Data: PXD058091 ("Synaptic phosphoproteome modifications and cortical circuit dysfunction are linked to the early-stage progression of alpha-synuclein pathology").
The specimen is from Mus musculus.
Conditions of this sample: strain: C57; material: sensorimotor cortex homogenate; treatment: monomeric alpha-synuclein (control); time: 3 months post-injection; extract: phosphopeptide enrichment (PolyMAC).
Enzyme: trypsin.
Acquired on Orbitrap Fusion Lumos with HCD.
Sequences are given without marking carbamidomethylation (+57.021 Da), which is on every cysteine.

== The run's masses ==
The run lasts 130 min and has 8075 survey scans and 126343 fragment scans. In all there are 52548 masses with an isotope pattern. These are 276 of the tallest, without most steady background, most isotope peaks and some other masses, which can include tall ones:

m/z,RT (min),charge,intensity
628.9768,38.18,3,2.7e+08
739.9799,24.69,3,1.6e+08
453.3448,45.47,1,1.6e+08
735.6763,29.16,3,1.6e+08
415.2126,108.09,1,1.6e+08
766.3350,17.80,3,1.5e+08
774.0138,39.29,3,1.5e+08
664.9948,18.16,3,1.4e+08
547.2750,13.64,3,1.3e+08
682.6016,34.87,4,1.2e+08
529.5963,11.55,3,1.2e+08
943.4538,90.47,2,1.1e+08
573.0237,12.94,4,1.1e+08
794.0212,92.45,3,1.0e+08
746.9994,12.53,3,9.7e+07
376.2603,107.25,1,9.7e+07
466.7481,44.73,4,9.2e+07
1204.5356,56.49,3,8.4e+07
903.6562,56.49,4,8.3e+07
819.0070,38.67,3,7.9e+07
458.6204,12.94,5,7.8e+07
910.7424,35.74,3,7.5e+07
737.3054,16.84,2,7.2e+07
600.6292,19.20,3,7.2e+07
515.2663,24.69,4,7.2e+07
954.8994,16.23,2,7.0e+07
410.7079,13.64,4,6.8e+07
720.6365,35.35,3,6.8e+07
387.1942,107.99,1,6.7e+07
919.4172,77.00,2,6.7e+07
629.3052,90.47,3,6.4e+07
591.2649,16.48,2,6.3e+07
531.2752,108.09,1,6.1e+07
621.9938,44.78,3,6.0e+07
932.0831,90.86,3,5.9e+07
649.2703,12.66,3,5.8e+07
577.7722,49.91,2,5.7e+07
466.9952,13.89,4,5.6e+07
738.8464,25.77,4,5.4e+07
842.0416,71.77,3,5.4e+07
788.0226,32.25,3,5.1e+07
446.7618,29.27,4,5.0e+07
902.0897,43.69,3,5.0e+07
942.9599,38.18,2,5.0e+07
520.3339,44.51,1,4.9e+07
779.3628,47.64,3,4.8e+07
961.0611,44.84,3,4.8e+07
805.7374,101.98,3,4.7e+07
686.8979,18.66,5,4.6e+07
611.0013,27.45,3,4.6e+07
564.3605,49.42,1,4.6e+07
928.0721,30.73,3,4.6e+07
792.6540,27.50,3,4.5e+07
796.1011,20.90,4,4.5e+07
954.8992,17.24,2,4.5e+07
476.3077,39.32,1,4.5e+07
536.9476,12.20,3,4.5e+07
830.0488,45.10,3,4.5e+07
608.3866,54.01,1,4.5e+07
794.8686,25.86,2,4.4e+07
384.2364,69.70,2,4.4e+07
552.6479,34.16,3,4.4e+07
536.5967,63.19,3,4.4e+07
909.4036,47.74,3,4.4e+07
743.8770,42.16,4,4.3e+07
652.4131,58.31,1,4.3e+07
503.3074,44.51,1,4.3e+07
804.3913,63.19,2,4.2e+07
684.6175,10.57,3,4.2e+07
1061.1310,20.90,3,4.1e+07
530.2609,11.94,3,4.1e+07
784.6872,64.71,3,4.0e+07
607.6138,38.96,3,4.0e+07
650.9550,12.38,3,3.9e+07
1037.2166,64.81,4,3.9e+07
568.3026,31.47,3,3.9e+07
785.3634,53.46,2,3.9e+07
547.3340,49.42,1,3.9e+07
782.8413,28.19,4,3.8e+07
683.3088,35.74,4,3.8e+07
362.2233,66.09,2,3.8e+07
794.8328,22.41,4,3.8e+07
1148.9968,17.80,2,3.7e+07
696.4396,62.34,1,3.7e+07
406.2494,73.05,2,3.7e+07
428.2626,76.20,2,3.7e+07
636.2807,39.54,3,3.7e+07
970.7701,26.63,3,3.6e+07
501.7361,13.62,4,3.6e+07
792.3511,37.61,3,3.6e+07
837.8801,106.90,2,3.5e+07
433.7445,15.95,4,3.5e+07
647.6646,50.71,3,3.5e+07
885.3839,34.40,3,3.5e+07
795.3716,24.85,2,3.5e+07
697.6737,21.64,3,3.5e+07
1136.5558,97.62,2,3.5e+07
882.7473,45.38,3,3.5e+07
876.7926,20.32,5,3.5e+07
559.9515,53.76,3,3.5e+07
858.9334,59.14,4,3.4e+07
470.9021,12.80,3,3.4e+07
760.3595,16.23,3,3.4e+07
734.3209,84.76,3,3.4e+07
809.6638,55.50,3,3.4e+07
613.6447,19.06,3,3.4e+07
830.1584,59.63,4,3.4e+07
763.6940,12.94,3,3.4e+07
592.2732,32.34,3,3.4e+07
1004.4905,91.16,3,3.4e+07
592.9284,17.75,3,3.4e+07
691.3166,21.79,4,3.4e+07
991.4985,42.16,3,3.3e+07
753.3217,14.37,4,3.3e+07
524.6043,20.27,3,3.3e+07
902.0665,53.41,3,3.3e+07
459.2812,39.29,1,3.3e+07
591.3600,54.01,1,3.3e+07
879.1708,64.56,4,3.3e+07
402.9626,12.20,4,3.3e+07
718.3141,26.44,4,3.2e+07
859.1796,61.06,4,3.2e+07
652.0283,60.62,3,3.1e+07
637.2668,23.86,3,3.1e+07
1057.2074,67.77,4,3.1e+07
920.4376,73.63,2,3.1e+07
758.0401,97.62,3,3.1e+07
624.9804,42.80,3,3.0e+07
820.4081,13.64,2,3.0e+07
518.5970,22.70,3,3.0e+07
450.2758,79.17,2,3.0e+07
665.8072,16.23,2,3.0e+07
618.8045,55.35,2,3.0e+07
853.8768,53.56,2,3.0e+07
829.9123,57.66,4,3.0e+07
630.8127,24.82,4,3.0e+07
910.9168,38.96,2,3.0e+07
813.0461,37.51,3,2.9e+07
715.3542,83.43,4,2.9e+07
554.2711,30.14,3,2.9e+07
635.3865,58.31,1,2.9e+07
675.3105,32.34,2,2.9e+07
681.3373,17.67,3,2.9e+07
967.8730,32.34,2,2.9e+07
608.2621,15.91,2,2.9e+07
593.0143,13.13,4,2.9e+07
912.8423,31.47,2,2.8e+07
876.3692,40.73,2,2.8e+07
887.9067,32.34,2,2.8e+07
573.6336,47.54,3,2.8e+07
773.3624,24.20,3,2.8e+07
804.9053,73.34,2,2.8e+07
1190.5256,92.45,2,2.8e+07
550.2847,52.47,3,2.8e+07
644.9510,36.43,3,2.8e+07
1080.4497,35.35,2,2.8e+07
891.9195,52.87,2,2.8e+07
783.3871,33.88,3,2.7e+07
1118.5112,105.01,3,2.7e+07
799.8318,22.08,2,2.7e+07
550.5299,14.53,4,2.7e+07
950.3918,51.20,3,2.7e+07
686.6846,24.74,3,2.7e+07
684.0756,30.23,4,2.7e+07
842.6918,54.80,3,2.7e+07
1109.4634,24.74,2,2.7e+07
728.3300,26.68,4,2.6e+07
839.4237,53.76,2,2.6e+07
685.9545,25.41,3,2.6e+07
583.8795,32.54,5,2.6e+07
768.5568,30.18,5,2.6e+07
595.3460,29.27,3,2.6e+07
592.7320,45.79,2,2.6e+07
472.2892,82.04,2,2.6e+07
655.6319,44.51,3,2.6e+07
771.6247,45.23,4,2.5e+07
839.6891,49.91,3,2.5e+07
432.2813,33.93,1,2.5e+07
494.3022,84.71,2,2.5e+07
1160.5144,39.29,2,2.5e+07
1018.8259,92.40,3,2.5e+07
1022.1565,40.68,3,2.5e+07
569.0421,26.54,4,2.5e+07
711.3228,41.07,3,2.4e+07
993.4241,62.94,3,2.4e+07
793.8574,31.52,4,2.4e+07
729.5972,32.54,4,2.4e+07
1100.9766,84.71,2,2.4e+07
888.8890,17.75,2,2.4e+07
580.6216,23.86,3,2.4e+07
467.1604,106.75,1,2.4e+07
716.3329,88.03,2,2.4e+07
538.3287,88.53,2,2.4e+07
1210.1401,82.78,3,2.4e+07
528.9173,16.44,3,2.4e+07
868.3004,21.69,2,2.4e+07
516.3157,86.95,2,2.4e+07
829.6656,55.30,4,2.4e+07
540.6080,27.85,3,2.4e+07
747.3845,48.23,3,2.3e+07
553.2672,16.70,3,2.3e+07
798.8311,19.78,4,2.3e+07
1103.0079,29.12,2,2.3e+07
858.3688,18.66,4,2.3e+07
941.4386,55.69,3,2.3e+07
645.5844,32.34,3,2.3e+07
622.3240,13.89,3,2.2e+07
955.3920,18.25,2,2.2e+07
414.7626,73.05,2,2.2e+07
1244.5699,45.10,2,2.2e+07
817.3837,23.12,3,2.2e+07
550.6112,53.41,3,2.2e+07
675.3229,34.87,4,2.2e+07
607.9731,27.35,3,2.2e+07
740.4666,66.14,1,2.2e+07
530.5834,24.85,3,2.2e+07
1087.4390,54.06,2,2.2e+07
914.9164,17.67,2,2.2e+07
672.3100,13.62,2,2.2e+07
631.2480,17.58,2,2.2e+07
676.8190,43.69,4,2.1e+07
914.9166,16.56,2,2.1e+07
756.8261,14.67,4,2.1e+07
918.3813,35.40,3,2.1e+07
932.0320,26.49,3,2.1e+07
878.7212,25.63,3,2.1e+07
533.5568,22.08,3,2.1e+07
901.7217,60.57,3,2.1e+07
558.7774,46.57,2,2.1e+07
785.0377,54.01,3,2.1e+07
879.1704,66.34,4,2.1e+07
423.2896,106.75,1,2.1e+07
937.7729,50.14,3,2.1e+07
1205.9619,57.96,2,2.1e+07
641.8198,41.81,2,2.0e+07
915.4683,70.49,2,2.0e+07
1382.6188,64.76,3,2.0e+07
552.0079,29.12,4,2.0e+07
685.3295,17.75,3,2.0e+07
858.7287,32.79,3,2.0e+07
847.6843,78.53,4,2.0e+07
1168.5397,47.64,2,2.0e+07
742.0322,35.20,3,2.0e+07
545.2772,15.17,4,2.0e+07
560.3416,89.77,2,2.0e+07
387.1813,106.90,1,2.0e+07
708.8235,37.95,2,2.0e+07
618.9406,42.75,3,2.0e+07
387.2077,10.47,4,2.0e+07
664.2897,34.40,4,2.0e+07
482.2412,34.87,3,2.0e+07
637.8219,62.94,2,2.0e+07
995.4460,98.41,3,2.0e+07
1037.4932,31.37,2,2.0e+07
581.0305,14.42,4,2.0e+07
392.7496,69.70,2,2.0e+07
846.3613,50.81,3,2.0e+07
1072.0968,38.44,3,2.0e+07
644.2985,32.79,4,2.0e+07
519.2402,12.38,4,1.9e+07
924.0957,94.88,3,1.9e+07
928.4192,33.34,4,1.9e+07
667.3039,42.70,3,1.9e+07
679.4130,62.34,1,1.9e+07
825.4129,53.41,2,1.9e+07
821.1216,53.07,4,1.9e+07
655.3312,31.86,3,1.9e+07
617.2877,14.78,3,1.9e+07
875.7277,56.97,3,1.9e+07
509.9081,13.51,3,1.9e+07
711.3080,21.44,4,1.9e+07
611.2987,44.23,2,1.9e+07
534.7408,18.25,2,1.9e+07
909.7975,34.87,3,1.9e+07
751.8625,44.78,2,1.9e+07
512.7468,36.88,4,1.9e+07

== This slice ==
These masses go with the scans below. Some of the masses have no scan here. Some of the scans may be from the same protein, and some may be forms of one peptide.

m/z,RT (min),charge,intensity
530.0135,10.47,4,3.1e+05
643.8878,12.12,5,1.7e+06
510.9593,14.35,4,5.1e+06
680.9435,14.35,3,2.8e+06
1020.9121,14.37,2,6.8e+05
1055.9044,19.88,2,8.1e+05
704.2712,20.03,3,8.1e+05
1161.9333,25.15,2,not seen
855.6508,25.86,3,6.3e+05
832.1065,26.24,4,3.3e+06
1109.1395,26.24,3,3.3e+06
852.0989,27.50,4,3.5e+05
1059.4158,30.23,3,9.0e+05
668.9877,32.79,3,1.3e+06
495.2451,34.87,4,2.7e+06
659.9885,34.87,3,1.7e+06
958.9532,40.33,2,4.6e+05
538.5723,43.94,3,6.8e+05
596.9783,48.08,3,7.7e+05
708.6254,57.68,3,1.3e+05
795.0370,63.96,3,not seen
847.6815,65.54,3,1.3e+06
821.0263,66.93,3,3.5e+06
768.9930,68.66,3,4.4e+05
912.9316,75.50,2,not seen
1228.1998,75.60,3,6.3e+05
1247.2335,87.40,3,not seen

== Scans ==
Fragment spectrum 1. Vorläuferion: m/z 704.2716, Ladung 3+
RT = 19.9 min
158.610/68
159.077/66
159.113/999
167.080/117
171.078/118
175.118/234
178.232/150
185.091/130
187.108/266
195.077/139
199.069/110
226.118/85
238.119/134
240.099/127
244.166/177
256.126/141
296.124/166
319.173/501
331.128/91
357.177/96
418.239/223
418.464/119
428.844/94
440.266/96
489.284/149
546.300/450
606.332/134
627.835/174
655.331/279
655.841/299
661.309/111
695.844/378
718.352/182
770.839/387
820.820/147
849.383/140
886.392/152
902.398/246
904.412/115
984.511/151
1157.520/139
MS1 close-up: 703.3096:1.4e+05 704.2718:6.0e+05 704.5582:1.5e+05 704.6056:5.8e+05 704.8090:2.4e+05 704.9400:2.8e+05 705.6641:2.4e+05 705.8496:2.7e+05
Ion assignments: y1 at 175.118 | y3 at 319.173 | y4 at 418.239 | y5 at 489.284 | y6 at 546.300 | y8 at 718.352 | b2 at 187.108 | y10-H3PO4 at 902.398 | b3-H3PO4 at 256.126 | b4-H3PO4 at 357.177 | a2 at 159.113 | int PS-H2O at 167.080 | int PS at 185.091
Rank 1: SVS(ph)TPSEAGSQDS(ph)GDGAVGSR [long shot]; SVST(ph)PSEAGSQDS(ph)GDGAVGSR [long shot]; SVSTPSEAGS(ph)QDS(ph)GDGAVGSR [long shot]; SVSTPS(ph)EAGSQDS(ph)GDGAVGSR [long shot]
The fragments leave the site open.

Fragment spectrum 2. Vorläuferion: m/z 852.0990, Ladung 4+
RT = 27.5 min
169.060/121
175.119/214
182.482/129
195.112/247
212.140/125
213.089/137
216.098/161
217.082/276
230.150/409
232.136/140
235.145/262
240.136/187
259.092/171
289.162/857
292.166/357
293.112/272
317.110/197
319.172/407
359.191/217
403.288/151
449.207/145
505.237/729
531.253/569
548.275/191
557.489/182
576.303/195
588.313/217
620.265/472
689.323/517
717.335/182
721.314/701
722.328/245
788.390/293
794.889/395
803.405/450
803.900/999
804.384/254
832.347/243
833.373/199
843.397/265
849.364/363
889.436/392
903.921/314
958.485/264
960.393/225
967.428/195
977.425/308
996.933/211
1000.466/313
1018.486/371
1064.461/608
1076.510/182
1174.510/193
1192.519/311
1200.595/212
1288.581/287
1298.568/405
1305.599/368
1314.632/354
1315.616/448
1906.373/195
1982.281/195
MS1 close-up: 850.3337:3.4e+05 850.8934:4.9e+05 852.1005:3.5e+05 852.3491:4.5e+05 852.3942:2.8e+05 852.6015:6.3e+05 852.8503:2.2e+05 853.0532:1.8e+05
Ion assignments: y1 at 175.119 | y2 at 232.136 | y3 at 289.162 | y5 at 505.237 | y6 at 620.265 | y7 at 721.314 | y8 at 849.364 | y9 at 977.425 | y10 at 1064.461 | y11 at 1192.519 | y12 at 1305.599 | y16²⁺ at 903.921 | b2 at 230.150 | b3 at 359.191 | y8-NH3 at 832.347 | y9-NH3 at 960.393 | y11-H2O at 1174.510 | y12-NH3 at 1288.581 | b2-H2O at 212.140 | b7-H3PO4 at 804.384
Rank 1: TKEYVS(ph)NDATQS(ph)DDEEKLQSQQTDTDGGR [toss-up]; TKEYVS(ph)NDAT(ph)QSDDEEKLQSQQTDTDGGR [long shot]; TKEYVSNDAT(ph)QS(ph)DDEEKLQSQQTDTDGGR [long shot]; TKEY(ph)VS(ph)NDATQSDDEEKLQSQQTDTDGGR [long shot]
The fragments leave the site open.

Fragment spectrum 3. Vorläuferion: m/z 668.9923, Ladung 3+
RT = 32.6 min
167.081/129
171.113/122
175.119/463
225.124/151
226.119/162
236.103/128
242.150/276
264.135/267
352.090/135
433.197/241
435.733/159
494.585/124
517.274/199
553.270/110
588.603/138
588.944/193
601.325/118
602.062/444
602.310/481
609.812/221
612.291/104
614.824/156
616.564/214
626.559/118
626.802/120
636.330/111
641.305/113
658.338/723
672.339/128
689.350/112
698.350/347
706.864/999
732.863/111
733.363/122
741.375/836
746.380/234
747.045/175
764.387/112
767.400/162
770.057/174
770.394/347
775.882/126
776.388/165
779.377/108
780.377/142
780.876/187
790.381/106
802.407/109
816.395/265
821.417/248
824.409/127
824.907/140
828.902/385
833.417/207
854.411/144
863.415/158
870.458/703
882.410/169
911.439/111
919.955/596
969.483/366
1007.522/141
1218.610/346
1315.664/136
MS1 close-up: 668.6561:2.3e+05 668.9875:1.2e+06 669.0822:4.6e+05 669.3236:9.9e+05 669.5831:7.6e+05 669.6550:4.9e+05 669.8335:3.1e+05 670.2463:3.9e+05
Ion assignments: y1 at 175.119 | y7 at 870.458 | y7²⁺ at 435.733 | y8 at 1007.522 | y10 at 1218.610 | y10²⁺ at 609.812 | y11 at 1315.664 | y11²⁺ at 658.338 | y12²⁺ at 706.864 | y15²⁺ at 882.410 | y15³⁺ at 588.603 | b2 at 242.150 | y12-NH3²⁺ at 698.350 | y13-H3PO4²⁺ at 741.375 | y15-H3PO4²⁺ at 833.417 | b2-NH3 at 225.124 | precursor-H3PO4³⁺ at 636.330 | int QP at 226.119 | int PSS(ph) at 352.090
Rank 1: IQPSS(ph)PPPNHPSNHLFR [very likely]

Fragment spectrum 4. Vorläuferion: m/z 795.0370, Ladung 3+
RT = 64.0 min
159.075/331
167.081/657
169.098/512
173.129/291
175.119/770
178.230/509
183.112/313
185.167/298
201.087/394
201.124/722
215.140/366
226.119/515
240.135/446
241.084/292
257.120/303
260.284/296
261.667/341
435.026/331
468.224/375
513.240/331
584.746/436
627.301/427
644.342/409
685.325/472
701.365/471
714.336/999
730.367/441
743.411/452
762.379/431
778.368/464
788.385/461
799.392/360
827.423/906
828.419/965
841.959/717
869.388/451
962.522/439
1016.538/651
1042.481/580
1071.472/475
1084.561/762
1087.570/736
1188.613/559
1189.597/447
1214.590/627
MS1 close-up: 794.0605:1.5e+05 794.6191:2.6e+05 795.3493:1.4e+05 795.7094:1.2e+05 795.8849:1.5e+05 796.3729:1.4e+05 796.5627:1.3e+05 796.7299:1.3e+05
Ion assignments: y1 at 175.119 | y5 at 627.301 | y6 at 714.336 | y7 at 827.423 | y10 at 1084.561 | b8 at 788.385 | b11²⁺ at 584.746 | b17-NH3²⁺ at 869.388
Rank 1: RSSAGSLES(ph)NVEGSIISSPHMR picked at isotope +2 [likely]

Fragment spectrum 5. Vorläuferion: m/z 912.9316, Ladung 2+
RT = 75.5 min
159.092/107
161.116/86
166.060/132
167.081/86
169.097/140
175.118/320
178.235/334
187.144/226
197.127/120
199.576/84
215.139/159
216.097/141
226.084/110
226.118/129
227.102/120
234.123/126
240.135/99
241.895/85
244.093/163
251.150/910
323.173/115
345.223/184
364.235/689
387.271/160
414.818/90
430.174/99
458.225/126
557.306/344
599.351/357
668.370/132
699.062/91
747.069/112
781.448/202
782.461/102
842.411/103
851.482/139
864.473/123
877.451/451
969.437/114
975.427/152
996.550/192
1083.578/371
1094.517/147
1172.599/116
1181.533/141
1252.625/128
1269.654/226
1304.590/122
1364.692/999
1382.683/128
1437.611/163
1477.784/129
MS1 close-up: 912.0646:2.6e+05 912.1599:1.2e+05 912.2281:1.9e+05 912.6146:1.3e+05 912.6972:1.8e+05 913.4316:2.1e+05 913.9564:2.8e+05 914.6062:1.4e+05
Ion assignments: y1 at 175.118 | y3 at 387.271 | y5 at 599.351 | y9 at 1094.517 | b2 at 215.139 | b4 at 458.225 | y6-H3PO4 at 668.370 | y7-H3PO4 at 781.448 | y9-H3PO4 at 996.550 | y10-H3PO4 at 1083.578 | y11-H3PO4 at 1269.654 | b2-H2O at 197.127 | a2 at 187.144 | int NEW at 430.174 | Imm-W at 159.092
Rank 1: TLNEWSSQIS(ph)PDLVR [near certain]

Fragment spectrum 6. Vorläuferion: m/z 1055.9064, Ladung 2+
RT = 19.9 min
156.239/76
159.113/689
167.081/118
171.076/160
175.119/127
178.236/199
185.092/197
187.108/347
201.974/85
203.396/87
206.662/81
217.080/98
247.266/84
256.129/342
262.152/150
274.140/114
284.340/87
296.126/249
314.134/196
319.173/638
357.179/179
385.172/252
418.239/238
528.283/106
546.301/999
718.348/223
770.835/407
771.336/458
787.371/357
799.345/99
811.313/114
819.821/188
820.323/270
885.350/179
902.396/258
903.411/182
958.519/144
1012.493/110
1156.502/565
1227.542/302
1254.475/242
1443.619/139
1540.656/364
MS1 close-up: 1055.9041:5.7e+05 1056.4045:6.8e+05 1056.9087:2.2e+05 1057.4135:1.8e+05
Ion assignments: y1 at 175.119 | y2 at 262.152 | y3 at 319.173 | y4 at 418.239 | y6 at 546.301 | y8 at 718.348 | y9 at 885.350 | b2 at 187.108 | b3 at 274.140 | y6-H2O at 528.283 | y9-H3PO4 at 787.371 | y10-H3PO4 at 902.396 | y13-H3PO4 at 1254.475 | y17-H3PO4²⁺ at 819.821 | b3-H2O at 256.129 | b4-H2O at 357.179 | a2 at 159.113 | int PS-H2O at 167.081 | int PS at 185.092 | int SE at 217.080 | int PSE-H2O at 296.126 | int PSE at 314.134 | int PSEA at 385.172 | y17-H3PO4²⁺ isotope at 820.323
Rank 1: SVSTPSEAGS(ph)QDS(ph)GDGAVGSR [very likely]; SVSTPS(ph)EAGSQDS(ph)GDGAVGSR [long shot]
The fragments leave the site open.

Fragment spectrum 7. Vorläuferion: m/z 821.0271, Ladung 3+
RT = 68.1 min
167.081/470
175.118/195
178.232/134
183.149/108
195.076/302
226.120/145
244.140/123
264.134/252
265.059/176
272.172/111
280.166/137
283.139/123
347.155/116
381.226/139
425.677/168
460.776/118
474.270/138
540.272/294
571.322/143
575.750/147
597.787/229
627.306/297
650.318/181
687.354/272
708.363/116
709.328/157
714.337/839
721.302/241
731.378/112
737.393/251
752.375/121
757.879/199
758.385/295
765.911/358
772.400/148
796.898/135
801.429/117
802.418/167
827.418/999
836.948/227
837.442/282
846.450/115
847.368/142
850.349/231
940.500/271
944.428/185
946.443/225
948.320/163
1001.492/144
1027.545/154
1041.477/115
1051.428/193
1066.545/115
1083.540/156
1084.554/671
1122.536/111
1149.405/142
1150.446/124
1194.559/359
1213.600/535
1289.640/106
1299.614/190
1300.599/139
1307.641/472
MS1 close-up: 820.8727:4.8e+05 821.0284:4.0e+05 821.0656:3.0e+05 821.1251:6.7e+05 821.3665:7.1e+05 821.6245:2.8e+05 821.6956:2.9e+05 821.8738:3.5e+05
Ion assignments: y1 at 175.118 | y4 at 540.272 | y5 at 627.306 | y6 at 714.337 | y7 at 827.418 | y8 at 940.500 | y9 at 1027.545 | y10 at 1084.554 | y11 at 1213.600 | b2 at 244.140 | b8 at 948.320 | b10 at 1149.405 | y10-H2O at 1066.545 | b7-H3PO4 at 721.302 | b8-H3PO4 at 850.349 | b8-H3PO4²⁺ at 425.677 | b10-H3PO4 at 1051.428 | b11-H3PO4²⁺ at 575.750
Rank 1: RSS(ph)AGS(ph)LESNVEGSIISSPHMR [toss-up]; RS(ph)SAGS(ph)LESNVEGSIISSPHMR [long shot]; RS(ph)S(ph)AGSLESNVEGSIISSPHMR [long shot]
The fragments leave the site open.

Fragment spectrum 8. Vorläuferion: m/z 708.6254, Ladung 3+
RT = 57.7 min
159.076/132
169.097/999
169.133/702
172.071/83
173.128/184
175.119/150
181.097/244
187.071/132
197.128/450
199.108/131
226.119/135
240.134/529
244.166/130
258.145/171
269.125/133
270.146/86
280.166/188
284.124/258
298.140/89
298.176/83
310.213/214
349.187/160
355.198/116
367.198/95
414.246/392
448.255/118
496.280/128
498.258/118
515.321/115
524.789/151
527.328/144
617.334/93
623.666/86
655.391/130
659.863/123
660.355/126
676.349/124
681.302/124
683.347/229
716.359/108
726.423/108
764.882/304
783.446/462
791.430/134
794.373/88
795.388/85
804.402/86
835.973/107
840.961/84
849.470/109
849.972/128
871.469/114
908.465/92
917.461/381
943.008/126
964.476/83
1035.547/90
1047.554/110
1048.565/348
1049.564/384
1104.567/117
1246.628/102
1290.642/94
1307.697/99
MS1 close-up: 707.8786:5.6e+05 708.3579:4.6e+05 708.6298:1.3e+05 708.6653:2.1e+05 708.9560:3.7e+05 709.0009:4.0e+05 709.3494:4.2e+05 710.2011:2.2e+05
Ion assignments: y1 at 175.119 | y4 at 414.246 | y5 at 527.328 | y6 at 655.391 | y7 at 726.423 | y8 at 783.446 | y7-NH3²⁺ at 355.198
Rank 1: (ac)-MEKS(ph)SSCES(ph)LGAQLPAAR [long shot]; (ac)-MEKSSS(ph)CES(ph)LGAQLPAAR [long shot]; (ac)-MEKSS(ph)S(ph)CESLGAQLPAAR [long shot]; (ac)-MEKSS(ph)SCES(ph)LGAQLPAAR [long shot]
The fragments leave the site open.

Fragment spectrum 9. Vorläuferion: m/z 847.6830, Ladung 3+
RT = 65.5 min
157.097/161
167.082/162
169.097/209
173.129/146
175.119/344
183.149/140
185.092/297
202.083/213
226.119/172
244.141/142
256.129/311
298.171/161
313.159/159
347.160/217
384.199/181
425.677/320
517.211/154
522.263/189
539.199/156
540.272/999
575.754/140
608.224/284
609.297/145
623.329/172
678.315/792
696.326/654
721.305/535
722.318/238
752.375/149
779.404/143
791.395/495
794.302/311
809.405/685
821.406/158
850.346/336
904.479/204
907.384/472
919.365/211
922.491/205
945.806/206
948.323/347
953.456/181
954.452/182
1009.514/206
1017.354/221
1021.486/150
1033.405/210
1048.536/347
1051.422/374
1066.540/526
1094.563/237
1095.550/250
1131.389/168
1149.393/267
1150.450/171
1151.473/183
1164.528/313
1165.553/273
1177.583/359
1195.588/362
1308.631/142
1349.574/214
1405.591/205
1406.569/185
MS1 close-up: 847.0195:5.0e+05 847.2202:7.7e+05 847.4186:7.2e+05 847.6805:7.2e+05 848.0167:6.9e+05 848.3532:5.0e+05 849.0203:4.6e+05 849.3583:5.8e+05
Ion assignments: y1 at 175.119 | y4 at 540.272 | y6 at 794.302 | y7 at 907.384 | y10 at 1164.528 | b2 at 244.141 | b5 at 539.199 | b8 at 948.323 | b10 at 1149.393 | y4-H2O at 522.263 | y5-H3PO4 at 609.297 | y6-H3PO4 at 696.326 | y7-H3PO4 at 809.405 | y8-H3PO4 at 922.491 | y10-H3PO4 at 1066.540 | y11-H3PO4 at 1195.588 | b3-H3PO4 at 313.159 | b4-H3PO4 at 384.199 | b6-H3PO4 at 608.224 | b7-H3PO4 at 721.305 | b8-H3PO4 at 850.346 | b8-H3PO4²⁺ at 425.677 | b9-H2O at 1017.354 | b10-H3PO4 at 1051.422 | b10-H2O at 1131.389 | b11-H3PO4²⁺ at 575.754 | int SN at 202.083
Rank 1: RSS(ph)AGS(ph)LESNVEGSIISS(ph)PHMR [likely]; RS(ph)SAGS(ph)LESNVEGSIISS(ph)PHMR [long shot]
The fragments leave the site open.

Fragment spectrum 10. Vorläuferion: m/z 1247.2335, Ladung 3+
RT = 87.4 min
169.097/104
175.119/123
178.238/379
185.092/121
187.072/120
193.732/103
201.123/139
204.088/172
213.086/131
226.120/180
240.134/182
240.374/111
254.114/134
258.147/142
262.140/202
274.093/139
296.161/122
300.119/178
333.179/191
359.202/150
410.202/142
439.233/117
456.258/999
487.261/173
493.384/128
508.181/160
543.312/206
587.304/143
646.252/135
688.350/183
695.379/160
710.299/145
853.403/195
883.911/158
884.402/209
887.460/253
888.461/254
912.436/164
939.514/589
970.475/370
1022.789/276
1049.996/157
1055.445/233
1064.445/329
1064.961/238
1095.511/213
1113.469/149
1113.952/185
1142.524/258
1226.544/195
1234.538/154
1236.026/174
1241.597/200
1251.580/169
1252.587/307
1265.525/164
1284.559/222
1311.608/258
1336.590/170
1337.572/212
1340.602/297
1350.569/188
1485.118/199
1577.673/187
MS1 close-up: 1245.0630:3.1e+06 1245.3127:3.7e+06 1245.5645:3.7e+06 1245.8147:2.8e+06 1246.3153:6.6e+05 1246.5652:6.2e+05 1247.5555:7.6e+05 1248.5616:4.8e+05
Ion assignments: y1 at 175.119 | y3 at 359.202 | y4 at 456.258 | y5 at 587.304 | y6 at 688.350 | y9 at 970.475 | y14 at 1577.673 | b2 at 201.123 | y4-NH3 at 439.233 | y12-H3PO4 at 1251.580 | y12-H3PO4 isotope at 1252.587
Rank 1: SIASSVQSEPCSGMVSGIISPSDLPDS(ph)PGQTMPPSR picked at isotope +1 [long shot]; SIASS(ph)VQSEPCSGMVSGIISPSDLPDSPGQTMPPSR picked at isotope +1 [long shot]; SIAS(ph)SVQSEPCSGMVSGIISPSDLPDSPGQTMPPSR picked at isotope +1 [long shot]
The fragments leave the site open.

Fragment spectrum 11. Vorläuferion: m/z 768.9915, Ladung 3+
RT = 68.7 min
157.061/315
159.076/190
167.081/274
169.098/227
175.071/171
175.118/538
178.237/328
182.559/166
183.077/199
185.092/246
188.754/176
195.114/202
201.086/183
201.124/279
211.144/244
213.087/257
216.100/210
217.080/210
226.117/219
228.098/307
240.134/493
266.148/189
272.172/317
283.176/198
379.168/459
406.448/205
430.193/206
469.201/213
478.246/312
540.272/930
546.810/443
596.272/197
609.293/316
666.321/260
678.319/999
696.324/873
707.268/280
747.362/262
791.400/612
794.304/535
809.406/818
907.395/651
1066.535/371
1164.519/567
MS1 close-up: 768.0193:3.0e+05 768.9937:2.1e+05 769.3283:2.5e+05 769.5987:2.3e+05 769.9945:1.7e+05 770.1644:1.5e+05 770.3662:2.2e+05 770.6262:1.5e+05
Ion assignments: y1 at 175.118 | y4 at 540.272 | y5 at 707.268 | y6 at 794.304 | y7 at 907.395 | y10 at 1164.519 | b2 at 175.071 | y5-H3PO4 at 609.293 | y6-H3PO4 at 696.324 | y7-H3PO4 at 809.406 | y10-H3PO4 at 1066.535 | b2-H2O at 157.061 | b3-H2O at 228.098 | int SA at 159.076 | int SL at 201.124 | int SAG at 216.100
Rank 1: SSAGSLES(ph)NVEGSIISS(ph)PHMR [toss-up]; SSAGS(ph)LESNVEGSIISS(ph)PHMR [long shot]; SS(ph)AGSLESNVEGSIISS(ph)PHMR [long shot]
The fragments leave the site open.

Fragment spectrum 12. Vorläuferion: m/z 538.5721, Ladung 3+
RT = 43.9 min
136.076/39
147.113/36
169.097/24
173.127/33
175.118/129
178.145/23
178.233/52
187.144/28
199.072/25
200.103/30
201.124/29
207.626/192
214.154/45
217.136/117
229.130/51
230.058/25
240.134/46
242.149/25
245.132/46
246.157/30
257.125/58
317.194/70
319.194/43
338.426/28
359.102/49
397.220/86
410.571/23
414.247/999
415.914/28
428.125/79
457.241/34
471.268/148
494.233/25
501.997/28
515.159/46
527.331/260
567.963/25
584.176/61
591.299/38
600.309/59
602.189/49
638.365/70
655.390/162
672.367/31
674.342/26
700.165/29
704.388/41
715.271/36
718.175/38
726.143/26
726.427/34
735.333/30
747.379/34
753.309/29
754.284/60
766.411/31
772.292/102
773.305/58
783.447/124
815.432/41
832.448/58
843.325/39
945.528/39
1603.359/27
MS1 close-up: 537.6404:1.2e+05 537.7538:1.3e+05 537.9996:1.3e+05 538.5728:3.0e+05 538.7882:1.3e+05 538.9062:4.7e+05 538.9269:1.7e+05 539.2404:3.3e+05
Ion assignments: y1 at 175.118 | y2 at 246.157 | y3 at 317.194 | y4 at 414.247 | y4²⁺ at 207.626 | y5 at 527.331 | y6 at 655.390 | y7 at 726.427 | y8 at 783.447 | b6 at 718.175 | y2-NH3 at 229.130 | y4-NH3 at 397.220 | y6-NH3 at 638.365 | b6-H2O at 700.165 | int PA at 169.097 | int SL-CO at 173.127 | int AQ at 200.103 | int SL at 201.124 | int QL-CO at 214.154 | int PAA at 240.134 | int QL at 242.149 | int GAQ at 257.125
Rank 1: SSS(ph)CESLGAQLPAAR [long shot]; SS(ph)SCESLGAQLPAAR [long shot]; S(ph)SSCESLGAQLPAAR [long shot]; SSSCES(ph)LGAQLPAAR [long shot]
The fragments leave the site open.

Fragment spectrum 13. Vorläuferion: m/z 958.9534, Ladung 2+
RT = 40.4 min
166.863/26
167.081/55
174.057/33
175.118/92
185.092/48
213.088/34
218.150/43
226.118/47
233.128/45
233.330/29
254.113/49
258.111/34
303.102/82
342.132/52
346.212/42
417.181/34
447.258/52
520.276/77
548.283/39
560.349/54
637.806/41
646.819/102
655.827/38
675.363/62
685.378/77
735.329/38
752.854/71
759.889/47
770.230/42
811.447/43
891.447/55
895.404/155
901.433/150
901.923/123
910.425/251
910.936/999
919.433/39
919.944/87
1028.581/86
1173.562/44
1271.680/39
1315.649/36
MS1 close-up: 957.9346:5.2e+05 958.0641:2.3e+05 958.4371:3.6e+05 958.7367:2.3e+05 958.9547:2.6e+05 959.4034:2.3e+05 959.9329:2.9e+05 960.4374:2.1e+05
Ion assignments: y2 at 218.150 | y3 at 346.212 | y4 at 447.258 | y5 at 560.349 | y6 at 675.363 | y9 at 1028.581 | b5 at 548.283 | y12-H3PO4 at 1271.680 | b4-H2O at 417.181 | a2 at 233.128 | a5 at 520.276
Rank 1: YPSSISSS(ph)PQKDLTQAK [toss-up]; YPSSISS(ph)SPQKDLTQAK [long shot]; YPSSIS(ph)SSPQKDLTQAK [long shot]
The fragments leave the site open.

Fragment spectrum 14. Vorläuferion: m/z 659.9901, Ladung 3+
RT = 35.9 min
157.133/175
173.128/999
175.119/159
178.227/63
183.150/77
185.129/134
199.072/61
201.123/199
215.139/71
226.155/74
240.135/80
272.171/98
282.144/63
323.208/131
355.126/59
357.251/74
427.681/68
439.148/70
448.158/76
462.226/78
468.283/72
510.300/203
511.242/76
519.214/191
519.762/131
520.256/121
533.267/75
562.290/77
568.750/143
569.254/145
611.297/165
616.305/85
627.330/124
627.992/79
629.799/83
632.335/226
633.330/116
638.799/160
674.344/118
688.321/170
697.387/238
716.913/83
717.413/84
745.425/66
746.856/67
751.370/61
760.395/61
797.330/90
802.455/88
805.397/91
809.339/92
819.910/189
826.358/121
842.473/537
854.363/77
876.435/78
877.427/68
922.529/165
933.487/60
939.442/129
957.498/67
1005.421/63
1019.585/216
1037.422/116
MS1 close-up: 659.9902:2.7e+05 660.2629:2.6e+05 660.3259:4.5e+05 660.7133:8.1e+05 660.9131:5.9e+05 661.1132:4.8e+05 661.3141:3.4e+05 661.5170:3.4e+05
Ion assignments: y1 at 175.119 | y4 at 533.267 | y5 at 632.335 | y6 at 745.425 | y7 at 842.473 | y8 at 957.498 | b9²⁺ at 568.750 | y13-H3PO4²⁺ at 751.370 | y14-H3PO4²⁺ at 819.910 | y15-H3PO4²⁺ at 876.435 | b9-H3PO4²⁺ at 519.762 | precursor-H3PO4³⁺ at 627.330 | b9²⁺ isotope at 569.254
Rank 1: KLHGRS(ph)FDDPIVQTER [near certain]

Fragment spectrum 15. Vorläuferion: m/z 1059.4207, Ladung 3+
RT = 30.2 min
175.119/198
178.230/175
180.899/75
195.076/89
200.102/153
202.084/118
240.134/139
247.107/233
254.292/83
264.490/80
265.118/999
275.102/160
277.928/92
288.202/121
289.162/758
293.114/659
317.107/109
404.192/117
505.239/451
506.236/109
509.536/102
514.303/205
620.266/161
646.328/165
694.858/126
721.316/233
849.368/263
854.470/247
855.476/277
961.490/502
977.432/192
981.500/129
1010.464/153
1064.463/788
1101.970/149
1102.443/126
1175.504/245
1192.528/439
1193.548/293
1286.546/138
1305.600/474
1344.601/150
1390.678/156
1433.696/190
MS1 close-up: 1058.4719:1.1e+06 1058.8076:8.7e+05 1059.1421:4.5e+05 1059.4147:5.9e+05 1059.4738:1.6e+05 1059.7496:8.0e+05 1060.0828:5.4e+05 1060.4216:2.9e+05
Ion assignments: y1 at 175.119 | y3 at 289.162 | y4 at 404.192 | y5 at 505.239 | y6 at 620.266 | y7 at 721.316 | y8 at 849.368 | y9 at 977.432 | y10 at 1064.463 | y11 at 1192.528 | y12 at 1305.600 | y13 at 1433.696 | b2 at 293.114 | y11-NH3 at 1175.504 | b2-H2O at 275.102 | a2 at 265.118
Rank 1: EYVS(ph)NDATQS(ph)DDEEKLQSQQTDTDGGR [long shot]; EYVSNDAT(ph)QS(ph)DDEEKLQSQQTDTDGGR [long shot]; EYVS(ph)NDAT(ph)QSDDEEKLQSQQTDTDGGR [long shot]
The fragments leave the site open.

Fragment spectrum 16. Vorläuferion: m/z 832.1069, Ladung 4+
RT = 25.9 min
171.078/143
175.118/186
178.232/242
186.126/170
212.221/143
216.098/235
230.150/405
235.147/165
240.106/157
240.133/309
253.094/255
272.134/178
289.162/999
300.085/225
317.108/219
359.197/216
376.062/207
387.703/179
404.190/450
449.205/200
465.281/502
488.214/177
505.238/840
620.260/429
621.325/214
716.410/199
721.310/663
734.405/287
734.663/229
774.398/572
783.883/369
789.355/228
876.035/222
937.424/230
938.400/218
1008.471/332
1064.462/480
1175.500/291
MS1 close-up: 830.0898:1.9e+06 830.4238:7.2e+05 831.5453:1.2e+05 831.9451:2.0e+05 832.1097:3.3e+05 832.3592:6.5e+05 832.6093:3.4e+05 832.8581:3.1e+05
Ion assignments: y1 at 175.118 | y3 at 289.162 | y4 at 404.190 | y5 at 505.238 | y6 at 620.260 | y7 at 721.310 | y10 at 1064.462 | b2 at 230.150 | b3 at 359.197 | b5 at 621.325 | b8 at 937.424 | b9 at 1008.471 | y3-NH3 at 272.134 | y5-NH3 at 488.214 | y11-NH3 at 1175.500 | int QS at 216.098 | int SND at 317.108
Rank 1: TKEYVSNDATQS(ph)DDEEKLQSQQTDTDGGR [likely]; TKEYVSNDAT(ph)QSDDEEKLQSQQTDTDGGR [long shot]
The fragments leave the site open.

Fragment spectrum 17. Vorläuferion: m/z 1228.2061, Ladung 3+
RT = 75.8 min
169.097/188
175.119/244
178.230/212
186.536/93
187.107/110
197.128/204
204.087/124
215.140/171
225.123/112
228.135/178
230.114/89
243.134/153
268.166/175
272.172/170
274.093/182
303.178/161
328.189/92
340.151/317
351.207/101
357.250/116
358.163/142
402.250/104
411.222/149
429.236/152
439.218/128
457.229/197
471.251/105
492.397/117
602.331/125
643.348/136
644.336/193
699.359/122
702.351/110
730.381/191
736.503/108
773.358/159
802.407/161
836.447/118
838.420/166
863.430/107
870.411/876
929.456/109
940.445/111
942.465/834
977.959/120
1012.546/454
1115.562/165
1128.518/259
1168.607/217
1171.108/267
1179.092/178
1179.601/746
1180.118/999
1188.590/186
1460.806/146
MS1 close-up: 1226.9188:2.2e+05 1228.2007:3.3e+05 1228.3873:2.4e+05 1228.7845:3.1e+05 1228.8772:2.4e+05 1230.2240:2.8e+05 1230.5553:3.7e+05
Ion assignments: y1 at 175.119 | y2 at 303.178 | y3 at 402.250 | y5 at 602.331 | y6 at 730.381 | y8 at 942.465 | y10 at 1128.518
Rank 1: GPS(ph)PLVTM(ox)TPAVPAVTPVDEESS(ph)DGEPDQEAVQR picked at isotope +1 [long shot]; GPS(ph)PLVTM(ox)TPAVPAVTPVDEES(ph)SDGEPDQEAVQR picked at isotope +1 [long shot]; GPS(ph)PLVTM(ox)TPAVPAVT(ph)PVDEESSDGEPDQEAVQR picked at isotope +1 [long shot]; GPS(ph)PLVTM(ox)T(ph)PAVPAVTPVDEESSDGEPDQEAVQR picked at isotope +1 [long shot]
The fragments leave the site open.

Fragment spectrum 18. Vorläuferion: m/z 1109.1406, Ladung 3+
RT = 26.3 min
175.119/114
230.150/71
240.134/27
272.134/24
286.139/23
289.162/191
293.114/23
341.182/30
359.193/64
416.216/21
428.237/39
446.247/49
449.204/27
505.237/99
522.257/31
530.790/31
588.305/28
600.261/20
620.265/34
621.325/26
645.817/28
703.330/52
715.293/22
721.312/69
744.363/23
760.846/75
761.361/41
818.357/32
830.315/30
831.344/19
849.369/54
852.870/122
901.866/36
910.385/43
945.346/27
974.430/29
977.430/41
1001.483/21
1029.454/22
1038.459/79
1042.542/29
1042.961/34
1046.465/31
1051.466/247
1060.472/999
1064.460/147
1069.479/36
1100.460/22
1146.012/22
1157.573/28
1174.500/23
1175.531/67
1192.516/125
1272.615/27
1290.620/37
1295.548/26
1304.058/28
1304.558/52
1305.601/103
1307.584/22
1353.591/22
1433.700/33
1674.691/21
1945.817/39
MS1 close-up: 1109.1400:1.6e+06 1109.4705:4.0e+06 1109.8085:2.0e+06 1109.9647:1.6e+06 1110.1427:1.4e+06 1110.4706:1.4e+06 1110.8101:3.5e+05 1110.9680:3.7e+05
Ion assignments: y1 at 175.119 | y3 at 289.162 | y5 at 505.237 | y6 at 620.265 | y7 at 721.312 | y8 at 849.369 | y9 at 977.430 | y10 at 1064.460 | y11 at 1192.516 | y12 at 1305.601 | y13 at 1433.700 | b2 at 230.150 | b3 at 359.193 | b4 at 522.257 | b5 at 621.325 | y3-NH3 at 272.134 | y11-H2O at 1174.500 | y21-H3PO4²⁺ at 1146.012 | y24-H3PO4²⁺ at 1304.058 | b3-H2O at 341.182 | y24-H3PO4²⁺ isotope at 1304.558
Rank 1: TKEYVSNDATQS(ph)DDEEKLQSQQTDTDGGR [toss-up]; TKEYVSNDAT(ph)QSDDEEKLQSQQTDTDGGR [long shot]; TKEYVS(ph)NDATQSDDEEKLQSQQTDTDGGR [long shot]
The fragments leave the site open.

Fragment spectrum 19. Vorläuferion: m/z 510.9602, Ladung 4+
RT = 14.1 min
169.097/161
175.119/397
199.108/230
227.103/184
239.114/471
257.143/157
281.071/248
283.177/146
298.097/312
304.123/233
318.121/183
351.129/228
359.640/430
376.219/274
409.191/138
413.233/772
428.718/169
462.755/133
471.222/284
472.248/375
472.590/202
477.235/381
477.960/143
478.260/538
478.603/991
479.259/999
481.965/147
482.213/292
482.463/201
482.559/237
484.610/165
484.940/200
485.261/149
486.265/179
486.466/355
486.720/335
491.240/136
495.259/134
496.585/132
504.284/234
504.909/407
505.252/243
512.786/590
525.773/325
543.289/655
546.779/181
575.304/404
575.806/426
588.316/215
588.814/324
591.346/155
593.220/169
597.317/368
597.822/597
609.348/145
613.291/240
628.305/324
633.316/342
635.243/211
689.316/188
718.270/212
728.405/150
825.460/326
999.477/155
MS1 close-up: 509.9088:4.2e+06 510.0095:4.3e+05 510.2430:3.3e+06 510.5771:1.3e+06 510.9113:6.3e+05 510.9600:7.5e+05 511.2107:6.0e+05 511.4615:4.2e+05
Ion assignments: y4 at 376.219 | y5²⁺ at 257.143 | y6 at 628.305 | y9 at 999.477 | y11²⁺ at 613.291 | y11³⁺ at 409.191 | b2 at 298.097 | b5 at 635.243 | b5²⁺ at 318.121 | y9-H2O²⁺ at 491.240 | b6-H3PO4 at 718.270 | b6-H3PO4²⁺ at 359.640 | precursor-H3PO4⁴⁺ at 486.466 | precursor-H3PO4⁴⁺ isotope at 486.720
Rank 1: CHAEHT(ph)PEEEIDHTGAK [very likely]

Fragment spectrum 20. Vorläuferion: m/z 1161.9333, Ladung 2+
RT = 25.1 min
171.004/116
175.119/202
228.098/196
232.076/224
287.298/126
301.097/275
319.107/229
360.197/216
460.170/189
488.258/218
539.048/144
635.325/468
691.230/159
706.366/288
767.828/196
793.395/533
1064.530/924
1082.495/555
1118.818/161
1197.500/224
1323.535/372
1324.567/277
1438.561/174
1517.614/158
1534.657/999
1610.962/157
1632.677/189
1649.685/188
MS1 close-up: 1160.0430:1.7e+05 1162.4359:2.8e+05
Ion assignments: y1 at 175.119 | y3 at 360.197 | y4 at 488.258 | y5 at 635.325 | y6 at 706.366 | y7 at 793.395 | y10 at 1082.495 | b2 at 232.076 | b3 at 319.107 | b7 at 691.230 | y15-H3PO4 at 1534.657 | y15-H3PO4²⁺ at 767.828 | y16-H3PO4 at 1649.685 | b3-H2O at 301.097
Rank 1: ACSAGEDPNGS(ph)DSSDSAFQNAR [near certain]

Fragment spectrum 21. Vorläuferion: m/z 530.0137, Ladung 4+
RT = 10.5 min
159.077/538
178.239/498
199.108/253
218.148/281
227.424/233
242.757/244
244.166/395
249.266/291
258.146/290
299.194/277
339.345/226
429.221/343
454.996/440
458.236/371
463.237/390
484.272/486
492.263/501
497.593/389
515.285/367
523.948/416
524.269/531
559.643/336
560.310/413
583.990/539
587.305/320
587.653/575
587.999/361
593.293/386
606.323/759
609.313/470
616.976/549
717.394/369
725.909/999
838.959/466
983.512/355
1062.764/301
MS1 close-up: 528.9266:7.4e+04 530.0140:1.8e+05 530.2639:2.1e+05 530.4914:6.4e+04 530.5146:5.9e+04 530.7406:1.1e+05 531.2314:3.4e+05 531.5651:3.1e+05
Ion assignments: y2 at 218.148 | y5 at 515.285 | y5²⁺ at 258.146 | y9 at 983.512 | y9²⁺ at 492.263 | y13²⁺ at 725.909 | y13³⁺ at 484.272 | y15²⁺ at 838.959 | y15³⁺ at 559.643 | b2 at 159.077 | y13-NH3²⁺ at 717.394
Rank 1: SATT(ph)PEPNKKPENKPAEAK [likely]; SAT(ph)TPEPNKKPENKPAEAK [long shot]
The fragments leave the site open.

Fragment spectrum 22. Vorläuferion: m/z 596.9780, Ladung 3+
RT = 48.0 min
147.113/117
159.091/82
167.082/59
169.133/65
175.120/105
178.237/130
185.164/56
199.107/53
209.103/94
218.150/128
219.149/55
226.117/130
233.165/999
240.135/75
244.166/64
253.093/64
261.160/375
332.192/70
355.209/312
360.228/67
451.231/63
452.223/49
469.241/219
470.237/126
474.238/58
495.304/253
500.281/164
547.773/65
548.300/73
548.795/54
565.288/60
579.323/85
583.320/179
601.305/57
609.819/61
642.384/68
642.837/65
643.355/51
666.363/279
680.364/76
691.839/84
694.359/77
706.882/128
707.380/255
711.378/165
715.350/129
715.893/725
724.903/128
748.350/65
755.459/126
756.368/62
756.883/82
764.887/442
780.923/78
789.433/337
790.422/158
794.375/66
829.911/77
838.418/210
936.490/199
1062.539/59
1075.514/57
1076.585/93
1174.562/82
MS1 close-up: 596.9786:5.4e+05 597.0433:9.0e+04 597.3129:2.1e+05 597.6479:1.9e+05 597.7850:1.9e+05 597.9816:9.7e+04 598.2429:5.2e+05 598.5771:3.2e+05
Ion assignments: y1 at 147.113 | y2 at 218.150 | y3 at 355.209 | y4 at 470.237 | y5 at 583.320 | y6 at 711.378 | y8 at 936.490 | y12²⁺ at 715.350 | y13²⁺ at 764.887 | y14²⁺ at 838.418 | b2 at 261.160 | b3 at 360.228 | y4-H2O at 452.223 | y10-H3PO4 at 1062.539 | y11-H3PO4²⁺ at 609.819 | y12-H3PO4²⁺ at 666.363 | y13-H3PO4²⁺ at 715.893 | y13-NH3²⁺ at 756.368 | y14-H3PO4²⁺ at 789.433 | y14-NH3²⁺ at 829.911 | b7-H3PO4 at 755.459 | a2 at 233.165 | int HA at 209.103 | int PQ at 226.117 | int DH at 253.093
Rank 1: LFVIRGS(ph)PQQIDHAK [near certain]

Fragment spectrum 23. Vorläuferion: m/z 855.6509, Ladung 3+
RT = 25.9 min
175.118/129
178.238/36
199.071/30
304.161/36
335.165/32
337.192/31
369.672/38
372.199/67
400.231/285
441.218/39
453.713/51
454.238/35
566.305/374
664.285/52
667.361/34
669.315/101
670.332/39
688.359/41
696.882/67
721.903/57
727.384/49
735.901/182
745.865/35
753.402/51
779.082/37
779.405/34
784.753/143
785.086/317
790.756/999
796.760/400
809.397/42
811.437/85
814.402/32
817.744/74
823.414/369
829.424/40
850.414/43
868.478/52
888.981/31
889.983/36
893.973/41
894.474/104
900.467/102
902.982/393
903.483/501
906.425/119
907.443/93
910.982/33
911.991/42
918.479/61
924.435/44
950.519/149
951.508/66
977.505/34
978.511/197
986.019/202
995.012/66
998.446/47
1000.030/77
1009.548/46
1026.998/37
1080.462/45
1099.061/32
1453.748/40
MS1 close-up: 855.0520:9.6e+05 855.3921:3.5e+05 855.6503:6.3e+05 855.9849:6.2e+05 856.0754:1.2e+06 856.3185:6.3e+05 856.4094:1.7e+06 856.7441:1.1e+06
Ion assignments: y1 at 175.118 | y2 at 304.161 | y3 at 441.218 | y5 at 669.315 | y5²⁺ at 335.165 | y6-H3PO4²⁺ at 369.672 | y8-H3PO4 at 906.425 | y8-H3PO4²⁺ at 453.713
Rank 1: VSTGDTS(ph)PCGTEDSSPAS(ph)PMHER [long shot]; VSTGDTSPCGTEDSS(ph)PAS(ph)PMHER [long shot]; VS(ph)TGDTSPCGTEDSSPAS(ph)PMHER [long shot]; VSTGDTSPCGTEDS(ph)SPAS(ph)PMHER [long shot]
The fragments leave the site open.

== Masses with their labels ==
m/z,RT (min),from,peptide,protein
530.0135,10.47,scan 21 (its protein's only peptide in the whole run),SATT(ph)PEPNKKPENKPAEAK (site uncertain),Gabra2 (rests on one peptide)
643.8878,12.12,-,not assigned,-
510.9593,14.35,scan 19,CHAEHT(ph)PEEEIDHTGAK,Hspa4l
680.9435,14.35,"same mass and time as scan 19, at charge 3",CHAEHT(ph)PEEEIDHTGAK,Hspa4l
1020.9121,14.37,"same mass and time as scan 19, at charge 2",CHAEHT(ph)PEEEIDHTGAK,Hspa4l
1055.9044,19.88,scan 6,SVSTPSEAGS(ph)QDS(ph)GDGAVGSR (site uncertain),Dync1i2
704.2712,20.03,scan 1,SVS(ph)TPSEAGSQDS(ph)GDGAVGSR (site uncertain),Dync1i2
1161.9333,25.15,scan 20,ACSAGEDPNGS(ph)DSSDSAFQNAR,Prickle2
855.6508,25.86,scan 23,VSTGDTS(ph)PCGTEDSSPAS(ph)PMHER (only a guess),"Uncharacterized protein KIAA0930 homolog (Q3UE31), if the peptide is right"
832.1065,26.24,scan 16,TKEYVSNDATQS(ph)DDEEKLQSQQTDTDGGR (site uncertain),Wdr44
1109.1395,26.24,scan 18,TKEYVSNDATQS(ph)DDEEKLQSQQTDTDGGR (site uncertain),Wdr44
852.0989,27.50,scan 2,TKEYVS(ph)NDATQS(ph)DDEEKLQSQQTDTDGGR (site uncertain),Wdr44
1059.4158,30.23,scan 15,EYVS(ph)NDATQS(ph)DDEEKLQSQQTDTDGGR (site uncertain),Wdr44
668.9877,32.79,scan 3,IQPSS(ph)PPPNHPSNHLFR,Sik3
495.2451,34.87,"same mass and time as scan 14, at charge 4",KLHGRS(ph)FDDPIVQTER,Hspa4l
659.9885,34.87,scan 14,KLHGRS(ph)FDDPIVQTER,Hspa4l
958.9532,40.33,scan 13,YPSSISSS(ph)PQKDLTQAK (site uncertain),Ubap2l
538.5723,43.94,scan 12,SSS(ph)CESLGAQLPAAR (site uncertain),Mtmr2
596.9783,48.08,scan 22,LFVIRGS(ph)PQQIDHAK,Khsrp
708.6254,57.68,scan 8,(ac)-MEKS(ph)SSCES(ph)LGAQLPAAR (only a guess),"Mtmr2, if the peptide is right"
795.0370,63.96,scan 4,RSSAGSLES(ph)NVEGSIISSPHMR picked at isotope +2 (uncertain),"Iqsec1, if the peptide is right"
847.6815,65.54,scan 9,RSS(ph)AGS(ph)LESNVEGSIISS(ph)PHMR (site uncertain),Iqsec1
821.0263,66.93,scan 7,RSS(ph)AGS(ph)LESNVEGSIISSPHMR (site uncertain),Iqsec1
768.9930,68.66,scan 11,SSAGSLES(ph)NVEGSIISS(ph)PHMR (site uncertain),Iqsec1
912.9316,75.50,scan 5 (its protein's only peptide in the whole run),TLNEWSSQIS(ph)PDLVR,Gclm (rests on one peptide)
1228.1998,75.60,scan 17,GPS(ph)PLVTM(ox)TPAVPAVTPVDEESS(ph)DGEPDQEAVQR picked at isotope +1 (only a guess),"Sik3, if the peptide is right"
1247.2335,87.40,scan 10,SIASSVQSEPCSGMVSGIISPSDLPDS(ph)PGQTMPPSR picked at isotope +1 (only a guess),"Apc, if the peptide is right"

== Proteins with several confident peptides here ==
- Scans 2, 15, 16 and 18: 2 peptides of WD repeat-containing protein 44 (Wdr44, Q6NVE8). These scans cover residues 394-422 of its 915 residues.
- Scans 7, 9 and 11: 2 peptides of IQ motif and Sec7 domain 1 (Iqsec1, E9PUA3). These scans cover residues 922-943 of its 1099 residues. Scan 4 may belong here too.
- Scans 14 and 19: 2 peptides of Heat shock 70 kDa protein 4L (Hspa4l, P48722). These scans cover residues 69-84 and 540-556 of its 838 residues.